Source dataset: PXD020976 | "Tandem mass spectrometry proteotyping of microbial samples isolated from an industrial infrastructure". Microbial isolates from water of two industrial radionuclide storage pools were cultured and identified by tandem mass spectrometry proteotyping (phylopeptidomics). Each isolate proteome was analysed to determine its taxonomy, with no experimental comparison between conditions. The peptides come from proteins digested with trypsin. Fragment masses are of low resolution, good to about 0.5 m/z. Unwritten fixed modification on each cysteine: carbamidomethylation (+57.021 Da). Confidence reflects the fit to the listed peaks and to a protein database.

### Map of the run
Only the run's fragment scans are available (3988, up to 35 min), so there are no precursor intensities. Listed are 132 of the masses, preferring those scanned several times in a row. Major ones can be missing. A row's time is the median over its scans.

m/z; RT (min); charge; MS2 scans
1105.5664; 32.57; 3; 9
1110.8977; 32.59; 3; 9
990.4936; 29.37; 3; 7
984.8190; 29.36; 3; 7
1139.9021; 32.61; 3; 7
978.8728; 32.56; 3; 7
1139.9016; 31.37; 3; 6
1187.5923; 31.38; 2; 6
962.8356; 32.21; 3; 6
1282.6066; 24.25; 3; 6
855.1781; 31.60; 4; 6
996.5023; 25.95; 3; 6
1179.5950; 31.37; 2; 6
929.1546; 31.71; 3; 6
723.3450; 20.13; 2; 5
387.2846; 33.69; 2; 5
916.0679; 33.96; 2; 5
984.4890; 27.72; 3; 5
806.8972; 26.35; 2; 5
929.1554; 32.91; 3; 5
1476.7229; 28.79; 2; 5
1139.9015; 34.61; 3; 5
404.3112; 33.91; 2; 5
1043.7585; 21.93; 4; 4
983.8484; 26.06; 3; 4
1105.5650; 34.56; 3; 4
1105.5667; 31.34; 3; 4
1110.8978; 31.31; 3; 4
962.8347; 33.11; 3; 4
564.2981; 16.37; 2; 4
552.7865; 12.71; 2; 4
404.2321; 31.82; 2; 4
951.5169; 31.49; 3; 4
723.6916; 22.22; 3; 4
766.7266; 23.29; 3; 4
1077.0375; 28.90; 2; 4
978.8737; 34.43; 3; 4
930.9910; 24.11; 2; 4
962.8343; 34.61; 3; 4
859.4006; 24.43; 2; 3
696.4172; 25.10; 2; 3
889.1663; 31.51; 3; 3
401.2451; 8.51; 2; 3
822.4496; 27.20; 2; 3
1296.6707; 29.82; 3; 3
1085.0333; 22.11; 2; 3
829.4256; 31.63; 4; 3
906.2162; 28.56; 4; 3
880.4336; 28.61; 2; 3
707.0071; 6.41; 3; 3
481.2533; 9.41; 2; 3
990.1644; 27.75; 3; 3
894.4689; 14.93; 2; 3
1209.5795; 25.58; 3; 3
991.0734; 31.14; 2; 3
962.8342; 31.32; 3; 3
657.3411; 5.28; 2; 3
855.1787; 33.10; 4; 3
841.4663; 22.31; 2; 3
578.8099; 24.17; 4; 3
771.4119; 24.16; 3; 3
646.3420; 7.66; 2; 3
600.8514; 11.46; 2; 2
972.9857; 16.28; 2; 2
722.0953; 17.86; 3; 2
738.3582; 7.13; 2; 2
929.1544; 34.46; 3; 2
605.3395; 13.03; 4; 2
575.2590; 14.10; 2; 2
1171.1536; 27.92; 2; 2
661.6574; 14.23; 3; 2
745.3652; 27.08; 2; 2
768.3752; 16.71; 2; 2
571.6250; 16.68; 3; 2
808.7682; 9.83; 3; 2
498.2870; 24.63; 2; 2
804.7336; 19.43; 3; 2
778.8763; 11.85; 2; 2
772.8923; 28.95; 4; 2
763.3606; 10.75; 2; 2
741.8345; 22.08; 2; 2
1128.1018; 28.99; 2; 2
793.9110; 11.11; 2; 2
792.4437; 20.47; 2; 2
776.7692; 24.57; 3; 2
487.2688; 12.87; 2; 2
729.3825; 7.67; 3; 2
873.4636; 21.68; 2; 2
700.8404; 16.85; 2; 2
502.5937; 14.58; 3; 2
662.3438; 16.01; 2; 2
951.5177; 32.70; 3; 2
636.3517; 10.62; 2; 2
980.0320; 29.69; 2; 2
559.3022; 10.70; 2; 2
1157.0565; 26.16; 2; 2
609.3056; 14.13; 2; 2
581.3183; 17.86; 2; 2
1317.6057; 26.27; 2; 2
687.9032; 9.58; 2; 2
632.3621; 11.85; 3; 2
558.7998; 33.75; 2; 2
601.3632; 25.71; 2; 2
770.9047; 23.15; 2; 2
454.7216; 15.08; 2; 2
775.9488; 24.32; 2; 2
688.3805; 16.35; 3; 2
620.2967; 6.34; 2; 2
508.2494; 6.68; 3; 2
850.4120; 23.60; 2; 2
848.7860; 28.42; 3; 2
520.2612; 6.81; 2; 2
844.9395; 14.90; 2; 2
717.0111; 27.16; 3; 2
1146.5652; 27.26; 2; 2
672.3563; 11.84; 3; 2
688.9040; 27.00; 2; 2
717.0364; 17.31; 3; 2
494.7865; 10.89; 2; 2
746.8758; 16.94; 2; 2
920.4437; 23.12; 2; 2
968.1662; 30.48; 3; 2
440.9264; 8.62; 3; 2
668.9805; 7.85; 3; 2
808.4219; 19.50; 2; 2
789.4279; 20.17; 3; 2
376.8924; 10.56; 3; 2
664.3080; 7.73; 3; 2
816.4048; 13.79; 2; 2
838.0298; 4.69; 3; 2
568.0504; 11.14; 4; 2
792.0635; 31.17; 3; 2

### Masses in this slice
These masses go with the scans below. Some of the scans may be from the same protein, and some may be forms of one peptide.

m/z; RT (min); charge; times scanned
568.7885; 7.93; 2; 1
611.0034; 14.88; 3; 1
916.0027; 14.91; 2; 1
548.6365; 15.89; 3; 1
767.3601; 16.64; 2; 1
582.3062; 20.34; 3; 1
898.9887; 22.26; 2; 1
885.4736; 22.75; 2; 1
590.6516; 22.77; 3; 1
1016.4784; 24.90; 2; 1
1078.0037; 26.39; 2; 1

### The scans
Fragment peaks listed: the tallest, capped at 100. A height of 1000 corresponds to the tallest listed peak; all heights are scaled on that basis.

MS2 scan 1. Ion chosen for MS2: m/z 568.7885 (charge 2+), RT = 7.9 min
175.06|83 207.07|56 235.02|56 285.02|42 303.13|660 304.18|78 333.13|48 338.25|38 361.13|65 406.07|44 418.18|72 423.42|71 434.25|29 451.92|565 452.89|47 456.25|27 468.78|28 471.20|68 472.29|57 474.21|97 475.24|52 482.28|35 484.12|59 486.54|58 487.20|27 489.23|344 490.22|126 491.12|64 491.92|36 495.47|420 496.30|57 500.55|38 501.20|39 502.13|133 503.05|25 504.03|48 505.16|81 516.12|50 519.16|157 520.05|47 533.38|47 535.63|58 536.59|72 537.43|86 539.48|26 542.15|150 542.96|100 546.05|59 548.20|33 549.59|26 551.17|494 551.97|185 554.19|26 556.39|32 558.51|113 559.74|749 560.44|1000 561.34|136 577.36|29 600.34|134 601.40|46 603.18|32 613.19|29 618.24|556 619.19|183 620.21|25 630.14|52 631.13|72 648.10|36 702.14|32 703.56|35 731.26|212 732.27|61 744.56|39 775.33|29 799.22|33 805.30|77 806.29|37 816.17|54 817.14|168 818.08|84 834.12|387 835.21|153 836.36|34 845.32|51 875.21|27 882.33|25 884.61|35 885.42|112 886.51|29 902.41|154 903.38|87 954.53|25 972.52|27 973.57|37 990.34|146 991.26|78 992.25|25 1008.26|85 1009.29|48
Interpreted peaks: y2 +RK 303.13; y3 +D 418.18; y4 +A 489.23; y5 +E 618.24; y6 +L 731.26; y7 +N 845.32; y8 +G 902.41; y8++ 451.92; y9++ +S 495.47; b2 +FS 235.02; b4 +GN 406.07; b5 +L 519.16; b9 990.34; y4-H2O 471.20; y8-NH3 885.42; b5-H2O 501.20; b5-NH3 502.13; b6-H2O 630.14; a2 207.07; precursor-H2O++ 559.74; y4 iso1 490.22; b5-NH3 iso1 503.05; b5 iso1 520.05; y5 iso1 619.19; y6 iso1 732.27; y8-NH3 iso1 886.51; y8 iso1 903.38; b9 iso1 991.26
Top candidate: FSGNLEADRK [almost certain]
Source protein: Leucine-, isoleucine-, valine-, threonine-, and alanine-binding protein (braC_2, A0ABM9IHG9, Ralstonia pickettii)

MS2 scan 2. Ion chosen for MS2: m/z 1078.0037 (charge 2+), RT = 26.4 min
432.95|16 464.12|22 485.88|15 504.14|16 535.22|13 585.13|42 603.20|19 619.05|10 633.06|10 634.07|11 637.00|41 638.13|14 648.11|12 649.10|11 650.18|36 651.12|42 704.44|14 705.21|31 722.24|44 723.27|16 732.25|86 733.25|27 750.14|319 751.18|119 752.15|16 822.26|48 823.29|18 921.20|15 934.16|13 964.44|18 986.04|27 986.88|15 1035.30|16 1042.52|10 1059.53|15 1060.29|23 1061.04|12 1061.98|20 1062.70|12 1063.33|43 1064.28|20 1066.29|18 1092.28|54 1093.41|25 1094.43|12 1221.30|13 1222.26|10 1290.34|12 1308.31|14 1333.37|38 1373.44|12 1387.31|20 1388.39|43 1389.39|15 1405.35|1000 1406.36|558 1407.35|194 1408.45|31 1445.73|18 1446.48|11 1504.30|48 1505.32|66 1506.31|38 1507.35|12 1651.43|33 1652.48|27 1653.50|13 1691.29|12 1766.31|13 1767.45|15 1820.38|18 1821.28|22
Interpreted peaks: y4 464.12; y5 +W 650.18; y7 +GD 822.26; y13 1405.35; y14 +V 1504.30; y15 +F 1651.43; y18++ +GFD 986.04; b6 651.12; b7 +V 750.14; b10 +PSE 1063.33; b13 +GNV 1333.37; b15 +GD 1505.32; y13-H2O 1387.31; y13-NH3 1388.39; b7-H2O 732.25; a7 722.24; b7-H2O iso1 733.25; b7 iso1 751.18; y7 iso1 823.29; b10 iso1 1064.28; y13-NH3 iso1 1389.39; y13 iso1 1406.36; b15 iso1 1506.31; y15 iso1 1652.48
Top candidate: ALGFDFVPSEGNVGDWESTK [almost certain]
Source protein: 3-ketoacyl-ACP reductase (phaB_1, A0A1C0XKI5, Ralstonia pickettii)

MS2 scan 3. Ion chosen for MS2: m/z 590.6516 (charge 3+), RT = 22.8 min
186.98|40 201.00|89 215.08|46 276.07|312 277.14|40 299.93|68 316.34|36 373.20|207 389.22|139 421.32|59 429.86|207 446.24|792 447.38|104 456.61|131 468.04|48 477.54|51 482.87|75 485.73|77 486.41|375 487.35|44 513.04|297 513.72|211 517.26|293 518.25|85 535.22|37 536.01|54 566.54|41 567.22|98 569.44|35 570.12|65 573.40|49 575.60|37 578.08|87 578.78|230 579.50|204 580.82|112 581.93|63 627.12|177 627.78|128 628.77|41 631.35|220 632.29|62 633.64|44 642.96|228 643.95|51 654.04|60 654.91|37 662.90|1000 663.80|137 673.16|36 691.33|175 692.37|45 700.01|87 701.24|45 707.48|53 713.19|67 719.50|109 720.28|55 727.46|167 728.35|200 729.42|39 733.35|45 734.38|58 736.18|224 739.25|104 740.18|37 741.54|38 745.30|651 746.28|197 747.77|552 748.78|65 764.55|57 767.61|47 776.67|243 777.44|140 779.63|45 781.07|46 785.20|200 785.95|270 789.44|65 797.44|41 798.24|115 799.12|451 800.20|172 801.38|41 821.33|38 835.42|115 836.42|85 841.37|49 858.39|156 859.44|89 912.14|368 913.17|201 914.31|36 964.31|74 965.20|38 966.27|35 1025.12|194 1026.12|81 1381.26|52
Interpreted peaks: y2 +TR 276.07; y3 +I 389.22; y4 +G 446.24; y5 +A 517.26; y6 +N 631.35; y7 +N 745.30; y7++ 373.20; y8 +I 858.39; y8++ 429.86; y9++ +L 486.41; y10++ +V 536.01; y12++ +VD 642.96; y13++ +E 707.48; y14++ +G 736.18; y15++ +V 785.20; b2 +AE 201.00; b3 +V 299.93; b9 912.14; b9++ 456.61; b10++ +I 513.04; b12++ +NN 627.12; b13++ +A 662.90; b14++ +G 691.33; b15++ +I 747.77; b16++ +T 798.24; y7-NH3 728.35; b5-H2O 468.04; b6-H2O 567.22; y4 iso1 447.38; y5 iso1 518.25; y6 iso1 632.29; y7-NH3 iso1 729.42; y7 iso1 746.28; y8 iso1 859.44; b9 iso1 913.17
Top candidate: AEVGEVDVLINNAGITR [almost certain]
Source protein: 3-ketoacyl-ACP reductase (phaB_1, A0A1C0XKI5, Ralstonia pickettii)

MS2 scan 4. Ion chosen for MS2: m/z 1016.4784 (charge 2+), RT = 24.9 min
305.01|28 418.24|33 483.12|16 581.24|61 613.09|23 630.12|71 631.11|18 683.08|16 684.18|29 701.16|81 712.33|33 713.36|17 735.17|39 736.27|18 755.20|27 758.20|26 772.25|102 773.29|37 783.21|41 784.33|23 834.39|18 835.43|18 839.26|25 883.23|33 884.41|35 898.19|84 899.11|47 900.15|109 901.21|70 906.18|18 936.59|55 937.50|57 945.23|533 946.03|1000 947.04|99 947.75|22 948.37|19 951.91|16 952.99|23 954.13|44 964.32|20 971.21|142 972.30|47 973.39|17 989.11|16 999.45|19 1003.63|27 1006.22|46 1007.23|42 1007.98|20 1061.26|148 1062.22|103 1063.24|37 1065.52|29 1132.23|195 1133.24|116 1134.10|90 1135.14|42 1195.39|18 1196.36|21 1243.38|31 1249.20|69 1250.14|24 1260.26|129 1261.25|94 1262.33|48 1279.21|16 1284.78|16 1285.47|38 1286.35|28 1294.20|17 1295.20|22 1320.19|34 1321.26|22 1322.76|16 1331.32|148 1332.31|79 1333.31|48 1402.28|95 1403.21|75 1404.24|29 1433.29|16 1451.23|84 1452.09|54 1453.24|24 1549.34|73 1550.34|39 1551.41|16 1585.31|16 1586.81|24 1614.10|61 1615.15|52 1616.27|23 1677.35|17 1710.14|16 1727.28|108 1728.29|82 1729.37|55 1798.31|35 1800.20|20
Interpreted peaks: y3 +ASK 305.01; y5 +YI 581.24; y7 +AM 783.21; y8 +D 898.19; y9 +Y 1061.26; y10 +A 1132.23; y11 +Q 1260.26; y12 +A 1331.32; y13 +A 1402.28; y14 +F 1549.34; y15++ +Q 839.26; y17++ +PD 945.23; b6 630.12; b7 +A 701.16; b8 +A 772.25; b9 +Q 900.15; b10 +A 971.21; b12 +YD 1249.20; b13 +A 1320.19; b14 +M 1451.23; b16 +YI 1727.28; y11-NH3 1243.38; b6-NH3 613.09; b7-NH3 684.18; b8-NH3 755.20; b9-NH3 883.23; b10-NH3 954.13; b6 iso1 631.11; b8 iso1 773.29; y7 iso1 784.33; y8 iso1 899.11; b9 iso1 901.21; b10 iso1 972.30; y9 iso1 1062.22; y10 iso1 1133.24; b12 iso1 1250.14; y11 iso1 1261.25; b13 iso1 1321.26; y12 iso1 1332.31; y13 iso1 1403.21; b14 iso1 1452.09; y14 iso1 1550.34; b16 iso1 1728.29
Top candidate: AAPDQFAAQAYDAMYIASK [almost certain]
Source protein: Leucine-, isoleucine-, valine-, threonine-, and alanine-binding protein (braC_2, A0ABM9IHG9, Ralstonia pickettii)

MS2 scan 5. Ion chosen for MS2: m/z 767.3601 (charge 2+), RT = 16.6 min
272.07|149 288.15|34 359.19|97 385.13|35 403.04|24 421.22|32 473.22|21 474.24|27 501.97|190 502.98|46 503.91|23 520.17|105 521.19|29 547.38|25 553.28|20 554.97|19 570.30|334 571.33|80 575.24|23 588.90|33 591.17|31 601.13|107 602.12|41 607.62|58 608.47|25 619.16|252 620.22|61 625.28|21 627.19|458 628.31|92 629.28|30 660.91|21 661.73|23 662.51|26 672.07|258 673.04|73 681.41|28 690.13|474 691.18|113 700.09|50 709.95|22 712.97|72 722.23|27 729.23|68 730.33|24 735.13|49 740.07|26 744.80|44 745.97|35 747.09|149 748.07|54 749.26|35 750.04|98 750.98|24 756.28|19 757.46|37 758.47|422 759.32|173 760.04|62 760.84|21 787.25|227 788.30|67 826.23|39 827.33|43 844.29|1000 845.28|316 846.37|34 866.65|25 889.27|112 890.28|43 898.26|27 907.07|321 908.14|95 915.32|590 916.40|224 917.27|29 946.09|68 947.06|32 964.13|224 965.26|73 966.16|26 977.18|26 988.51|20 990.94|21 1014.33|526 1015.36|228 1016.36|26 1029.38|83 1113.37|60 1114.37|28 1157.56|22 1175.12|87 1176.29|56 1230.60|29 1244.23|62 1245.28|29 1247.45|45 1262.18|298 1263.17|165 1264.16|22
Interpreted peaks: y2 +PR 272.07; y3 +S 359.19; y4 +N 473.22; y5 +P 570.30; y6 +G 627.19; y7 +C 787.25; y8 +G 844.29; y9 +A 915.32; y10 +V 1014.33; y11 +V 1113.37; b5 520.17; b6 +V 619.16; b7 +A 690.13; b8 +G 747.09; b9 +C 907.07; b10 +G 964.13; b13 +PNS 1262.18; y5-NH3 553.28; y8-H2O 826.23; y9-NH3 898.26; b4-H2O 403.04; b5-H2O 501.97; b6-H2O 601.13; b8-H2O 729.23; b9-H2O 889.27; a6 591.17; b7-H2O or y13-H2O++ 672.07; precursor-H2O++ 758.47; b5-H2O iso1 502.98; b5 iso1 521.19; y5 iso1 571.33; b6-H2O iso1 602.12; b6 iso1 620.22; y6 iso1 628.31; b7 iso1 691.18; b8-H2O iso1 730.33; b8 iso1 748.07; y7 iso1 788.30; y8 iso1 845.28; b9-H2O iso1 890.28; b9 iso1 908.14; y9 iso1 916.40; b10 iso1 965.26; y10 iso1 1015.36; y11 iso1 1114.37; b13 iso1 1263.17
Top candidate: DGFTVVAGCGPNSPR [almost certain]
Source protein: 3-ketoacyl-ACP reductase (phaB_1, A0A1C0XKI5, Ralstonia pickettii)

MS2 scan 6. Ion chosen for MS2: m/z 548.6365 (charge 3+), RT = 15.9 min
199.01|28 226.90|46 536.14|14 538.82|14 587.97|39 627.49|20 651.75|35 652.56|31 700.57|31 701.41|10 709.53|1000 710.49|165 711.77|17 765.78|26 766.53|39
Interpreted peaks: y11++ 587.97; y12++ +Q 651.75; y13++ +D 709.53; y14++ +I 765.78; y13-H2O++ 700.57; a2 199.01
Top candidate: LIDQSAAEIVETAKR [highly likely]
Source protein: Small ribosomal subunit protein uS10 (rpsJ, B2UEM0, Ralstonia pickettii)

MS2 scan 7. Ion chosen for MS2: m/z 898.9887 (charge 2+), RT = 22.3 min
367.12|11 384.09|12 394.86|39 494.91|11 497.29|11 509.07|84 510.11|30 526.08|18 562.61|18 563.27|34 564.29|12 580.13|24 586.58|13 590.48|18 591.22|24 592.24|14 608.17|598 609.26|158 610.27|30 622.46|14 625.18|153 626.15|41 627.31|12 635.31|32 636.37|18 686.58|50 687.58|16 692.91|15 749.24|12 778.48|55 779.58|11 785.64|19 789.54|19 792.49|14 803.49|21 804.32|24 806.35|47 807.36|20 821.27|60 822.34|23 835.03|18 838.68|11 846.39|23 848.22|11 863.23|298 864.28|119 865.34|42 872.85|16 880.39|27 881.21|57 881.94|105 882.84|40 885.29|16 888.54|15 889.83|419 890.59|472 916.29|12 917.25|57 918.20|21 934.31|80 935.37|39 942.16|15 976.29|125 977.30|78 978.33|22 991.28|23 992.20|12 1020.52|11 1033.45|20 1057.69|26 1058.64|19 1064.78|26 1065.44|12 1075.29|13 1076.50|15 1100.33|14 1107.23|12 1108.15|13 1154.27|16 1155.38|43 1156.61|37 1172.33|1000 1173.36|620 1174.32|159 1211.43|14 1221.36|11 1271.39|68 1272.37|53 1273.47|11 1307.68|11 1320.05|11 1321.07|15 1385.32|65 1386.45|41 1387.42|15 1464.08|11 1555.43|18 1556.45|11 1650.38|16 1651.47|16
Interpreted peaks: y6 635.31; y8 +GN 806.35; y9 +G 863.23; y10 +I 976.29; y12 +PV 1172.33; y13 +V 1271.39; y16++ +GLN 778.48; b6 625.18; b8 +PV 821.27; b9 +I 934.31; b10 +G 991.28; y12-NH3 1155.38; b4-NH3 394.86; b5-NH3 509.07; b6-NH3 608.17; b8-NH3 804.32; b9-NH3 917.25; precursor-H2O++ 889.83; precursor-NH3++ 890.59; b5-NH3 iso1 510.11; b6-NH3 iso1 609.26; b6 iso1 626.15; y8 iso1 807.36; b8 iso1 822.34; y9 iso1 864.28; b9-NH3 iso1 918.20; b9 iso1 935.37; y10 iso1 977.30; b10 iso1 992.20; y12 iso1 1173.36; y13 iso1 1272.37
Top candidate: QLGLNVPVIGGNGMNSVK [almost certain]
Source protein: Leucine-, isoleucine-, valine-, threonine-, and alanine-binding protein (braC_2, A0ABM9IHG9, Ralstonia pickettii)

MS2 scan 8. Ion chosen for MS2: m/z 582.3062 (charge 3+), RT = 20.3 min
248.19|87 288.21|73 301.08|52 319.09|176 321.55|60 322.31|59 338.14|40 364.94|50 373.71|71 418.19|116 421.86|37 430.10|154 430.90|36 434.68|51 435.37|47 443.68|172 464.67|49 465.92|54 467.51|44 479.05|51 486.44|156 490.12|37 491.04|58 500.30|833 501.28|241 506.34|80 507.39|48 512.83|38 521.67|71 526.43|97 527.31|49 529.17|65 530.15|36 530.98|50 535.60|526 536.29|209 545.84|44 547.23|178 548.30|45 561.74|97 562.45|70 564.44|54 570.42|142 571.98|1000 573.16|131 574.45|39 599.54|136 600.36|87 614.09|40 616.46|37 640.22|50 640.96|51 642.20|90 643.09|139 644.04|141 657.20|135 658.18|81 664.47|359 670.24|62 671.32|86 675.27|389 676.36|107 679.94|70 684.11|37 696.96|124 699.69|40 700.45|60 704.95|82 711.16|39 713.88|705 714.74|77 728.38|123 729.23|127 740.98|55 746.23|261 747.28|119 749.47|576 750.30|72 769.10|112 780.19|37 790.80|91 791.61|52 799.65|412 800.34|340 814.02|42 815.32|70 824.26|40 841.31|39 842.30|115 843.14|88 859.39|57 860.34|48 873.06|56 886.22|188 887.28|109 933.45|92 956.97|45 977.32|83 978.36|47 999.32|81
Interpreted peaks: y2 +TK 248.19; y3 +A 319.09; y4 +V 418.19; y5 +E 547.23; y6 +Q 675.27; y7 +A 746.23; y8 +L 859.39; y8++ 430.10; b8 815.32; b9++ +A 443.68; b10 +L 999.32; b10++ 500.30; b11++ +A 535.60; b13++ +QE 664.47; b14++ +V 713.88; b15++ +A 749.47; b16++ +T 799.65; y3-H2O 301.08; y5-H2O 529.17; b14-H2O++ 704.95; b16-H2O++ 790.80; y5 iso1 548.30; y6 iso1 676.36; y7 iso1 747.28
Top candidate: AGLHGFTMALAQEVATK [almost certain]
Source protein: 3-ketoacyl-ACP reductase (phaB_1, A0A1C0XKI5, Ralstonia pickettii)

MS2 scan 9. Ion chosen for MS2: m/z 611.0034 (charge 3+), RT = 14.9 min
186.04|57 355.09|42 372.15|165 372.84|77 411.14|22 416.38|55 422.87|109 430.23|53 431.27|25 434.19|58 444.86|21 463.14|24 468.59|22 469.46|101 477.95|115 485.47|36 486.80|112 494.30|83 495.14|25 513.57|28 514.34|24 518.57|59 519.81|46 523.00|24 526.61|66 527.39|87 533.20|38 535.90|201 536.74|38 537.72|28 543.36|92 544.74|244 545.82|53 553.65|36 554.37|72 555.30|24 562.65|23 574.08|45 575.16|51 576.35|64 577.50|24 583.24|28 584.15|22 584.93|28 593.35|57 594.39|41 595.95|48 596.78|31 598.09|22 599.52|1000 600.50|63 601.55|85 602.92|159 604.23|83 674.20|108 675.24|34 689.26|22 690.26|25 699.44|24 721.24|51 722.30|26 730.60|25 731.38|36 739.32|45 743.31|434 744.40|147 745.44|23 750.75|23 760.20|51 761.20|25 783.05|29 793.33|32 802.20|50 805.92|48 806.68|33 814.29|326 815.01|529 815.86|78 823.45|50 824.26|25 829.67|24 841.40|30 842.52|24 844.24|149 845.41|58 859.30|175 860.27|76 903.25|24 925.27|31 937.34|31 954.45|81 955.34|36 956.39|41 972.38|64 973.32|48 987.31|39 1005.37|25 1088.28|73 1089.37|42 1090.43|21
Interpreted peaks: y4 434.19; y5 +V 533.20; y7 +PI 743.31; y7++ 372.15; y8 +T 844.24; y8++ 422.87; y9 +Q 972.38; y9++ 486.80; b2 +GK 186.04; b5 +PAG 411.14; b7 +YD 689.26; b8 +A 760.20; b9 +V 859.30; b10 +Q 987.31; b10++ 494.30; b11++ +T 544.74; y9-H2O 954.45; y9-H2O++ 477.95; y10-H2O++ 527.39; y16-H2O++ 814.29; b11-H2O++ or y10++ 535.90; y7 iso1 744.40; b8 iso1 761.20; y8 iso1 845.41; b9 iso1 860.27; y9-H2O iso1 955.34; y9 iso1 973.32
Top candidate: GKPAGYDAVQTPIVSVTK [almost certain]
Source protein: Leucine-, isoleucine-, valine-, threonine-, and alanine-binding protein (braC_2, A0ABM9IHG9, Ralstonia pickettii)

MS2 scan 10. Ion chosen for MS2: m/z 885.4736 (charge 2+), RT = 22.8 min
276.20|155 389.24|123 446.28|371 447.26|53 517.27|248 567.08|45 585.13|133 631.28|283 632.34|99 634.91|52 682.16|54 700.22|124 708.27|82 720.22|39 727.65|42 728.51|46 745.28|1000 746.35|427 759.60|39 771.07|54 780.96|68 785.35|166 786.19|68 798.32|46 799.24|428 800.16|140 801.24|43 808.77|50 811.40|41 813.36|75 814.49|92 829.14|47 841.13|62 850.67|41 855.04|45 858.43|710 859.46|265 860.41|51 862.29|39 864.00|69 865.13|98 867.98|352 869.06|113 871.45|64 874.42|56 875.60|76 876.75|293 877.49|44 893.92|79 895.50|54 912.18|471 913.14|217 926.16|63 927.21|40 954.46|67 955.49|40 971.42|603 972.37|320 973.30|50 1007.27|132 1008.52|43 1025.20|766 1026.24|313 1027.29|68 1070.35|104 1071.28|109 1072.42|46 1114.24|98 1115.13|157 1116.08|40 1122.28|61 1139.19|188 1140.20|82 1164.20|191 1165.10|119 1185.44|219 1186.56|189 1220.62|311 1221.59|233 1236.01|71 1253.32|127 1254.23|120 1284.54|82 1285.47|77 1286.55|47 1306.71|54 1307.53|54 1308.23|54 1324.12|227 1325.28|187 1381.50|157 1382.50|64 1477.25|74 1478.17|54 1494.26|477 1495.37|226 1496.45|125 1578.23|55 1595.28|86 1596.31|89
Same neutral mass as scan 3, at another charge and at about the same time. Recurring here: scan 3's y2, y3, y4, y5, y6, y7, y8 and y15++.
Interpreted peaks: y2 +TR 276.20; y3 +I 389.24; y4 +G 446.28; y5 +A 517.27; y6 +N 631.28; y7 +N 745.28; y8 +I 858.43; y9 +L 971.42; y10 +V 1070.35; y11 +D 1185.44; y12 +V 1284.54; y15++ +VGE 785.35; b6 585.13; b7 +D 700.22; b8 +V 799.24; b9 +L 912.18; b10 +I 1025.20; b12 +NN 1253.32; b14 +AG 1381.50; y9-NH3 954.46; b6-H2O 567.08; b7-H2O 682.16; b10-H2O 1007.27; y4 iso1 447.26; y6 iso1 632.34; y7 iso1 746.35; b8 iso1 800.16; y8 iso1 859.46; b9 iso1 913.14; y9-NH3 iso1 955.49; y9 iso1 972.37; b10 iso1 1026.24; y11 iso1 1186.56; b12 iso1 1254.23; y12 iso1 1285.47; b14 iso1 1382.50
Top candidate: AEVGEVDVLINNAGITR [almost certain]
Source protein: 3-ketoacyl-ACP reductase (phaB_1, A0A1C0XKI5, Ralstonia pickettii)

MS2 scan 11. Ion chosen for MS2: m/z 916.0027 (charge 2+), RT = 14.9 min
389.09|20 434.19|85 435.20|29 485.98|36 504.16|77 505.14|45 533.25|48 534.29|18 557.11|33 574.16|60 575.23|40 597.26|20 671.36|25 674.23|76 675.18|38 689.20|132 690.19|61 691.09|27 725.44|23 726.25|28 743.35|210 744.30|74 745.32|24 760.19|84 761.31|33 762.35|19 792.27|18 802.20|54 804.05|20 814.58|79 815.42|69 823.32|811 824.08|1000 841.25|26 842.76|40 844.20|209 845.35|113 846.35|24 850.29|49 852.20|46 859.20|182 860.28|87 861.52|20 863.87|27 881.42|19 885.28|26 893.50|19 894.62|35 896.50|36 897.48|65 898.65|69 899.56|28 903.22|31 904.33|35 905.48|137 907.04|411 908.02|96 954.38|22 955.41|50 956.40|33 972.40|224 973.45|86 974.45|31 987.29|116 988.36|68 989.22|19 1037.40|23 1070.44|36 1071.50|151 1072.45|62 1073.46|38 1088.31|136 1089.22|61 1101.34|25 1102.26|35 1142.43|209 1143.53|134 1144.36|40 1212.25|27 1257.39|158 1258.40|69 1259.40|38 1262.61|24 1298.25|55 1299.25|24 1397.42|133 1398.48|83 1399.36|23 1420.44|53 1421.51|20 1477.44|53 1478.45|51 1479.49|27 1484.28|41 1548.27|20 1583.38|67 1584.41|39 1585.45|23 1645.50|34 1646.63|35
Same neutral mass as scan 9, in a different charge state and at about the same time. Recurring here: that scan's b8, b9, b10, y4, y5, y7, y8 and y9.
Interpreted peaks: y4 434.19; y5 +V 533.25; y7 +PI 743.35; y8 +T 844.20; y9 +Q 972.40; y10 +V 1071.50; y11 +A 1142.43; y12 +D 1257.39; y13 +Y 1420.44; y16++ +PAG 823.32; b6 574.16; b7 +D 689.20; b8 +A 760.19; b9 +V 859.20; b10 +Q 987.29; b11 +T 1088.31; b14 +PIV 1397.42; y7-NH3 726.25; y9-H2O 954.38; y9-NH3 955.41; b6-NH3 557.11; b9-H2O 841.25; b11-H2O 1070.44; precursor-H2O++ 907.04; y4 iso1 435.20; y5 iso1 534.29; b7 iso1 690.19; y7 iso1 744.30; b8 iso1 761.31; y8 iso1 845.35; b9 iso1 860.28; y9-NH3 iso1 956.40; y9 iso1 973.45; b10 iso1 988.36; y10 iso1 1072.45; b11 iso1 1089.22; y11 iso1 1143.53; y12 iso1 1258.40; b14 iso1 1398.48; y13 iso1 1421.51
Top candidate: GKPAGYDAVQTPIVSVTK [almost certain]
Source protein: Leucine-, isoleucine-, valine-, threonine-, and alanine-binding protein (braC_2, A0ABM9IHG9, Ralstonia pickettii)

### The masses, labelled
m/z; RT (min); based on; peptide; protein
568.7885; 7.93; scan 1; FSGNLEADRK; Leucine-, isoleucine-, valine-, threonine-, and alanine-binding protein (A0ABM9IHG9)
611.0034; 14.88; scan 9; GKPAGYDAVQTPIVSVTK; Leucine-, isoleucine-, valine-, threonine-, and alanine-binding protein (A0ABM9IHG9)
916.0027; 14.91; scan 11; GKPAGYDAVQTPIVSVTK; Leucine-, isoleucine-, valine-, threonine-, and alanine-binding protein (A0ABM9IHG9)
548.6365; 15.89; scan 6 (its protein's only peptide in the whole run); LIDQSAAEIVETAKR; rpsJ (rests on one peptide)
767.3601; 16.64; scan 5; DGFTVVAGCGPNSPR; 3-ketoacyl-ACP reductase (A0A1C0XKI5)
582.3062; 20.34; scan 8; AGLHGFTMALAQEVATK; 3-ketoacyl-ACP reductase (A0A1C0XKI5)
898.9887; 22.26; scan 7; QLGLNVPVIGGNGMNSVK; Leucine-, isoleucine-, valine-, threonine-, and alanine-binding protein (A0ABM9IHG9)
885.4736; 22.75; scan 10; AEVGEVDVLINNAGITR; 3-ketoacyl-ACP reductase (A0A1C0XKI5)
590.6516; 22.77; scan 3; AEVGEVDVLINNAGITR; 3-ketoacyl-ACP reductase (A0A1C0XKI5)
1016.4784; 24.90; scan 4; AAPDQFAAQAYDAMYIASK; Leucine-, isoleucine-, valine-, threonine-, and alanine-binding protein (A0ABM9IHG9)
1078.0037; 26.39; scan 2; ALGFDFVPSEGNVGDWESTK; 3-ketoacyl-ACP reductase (A0A1C0XKI5)

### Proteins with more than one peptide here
- Scans 1, 4, 7, 9 and 11: 4 peptides of Leucine-, isoleucine-, valine-, threonine-, and alanine-binding protein (braC_2, A0ABM9IHG9, Ralstonia pickettii). These scans cover residues 243-260, 300-318, 325-334 and 361-378 of its 386 residues.
- Scans 2, 3, 5, 8 and 10: 4 peptides of 3-ketoacyl-ACP reductase (phaB_1, A0A1C0XKI5, Ralstonia pickettii). These scans cover residues 26-40, 50-69, 77-93 and 158-174 of its 246 residues.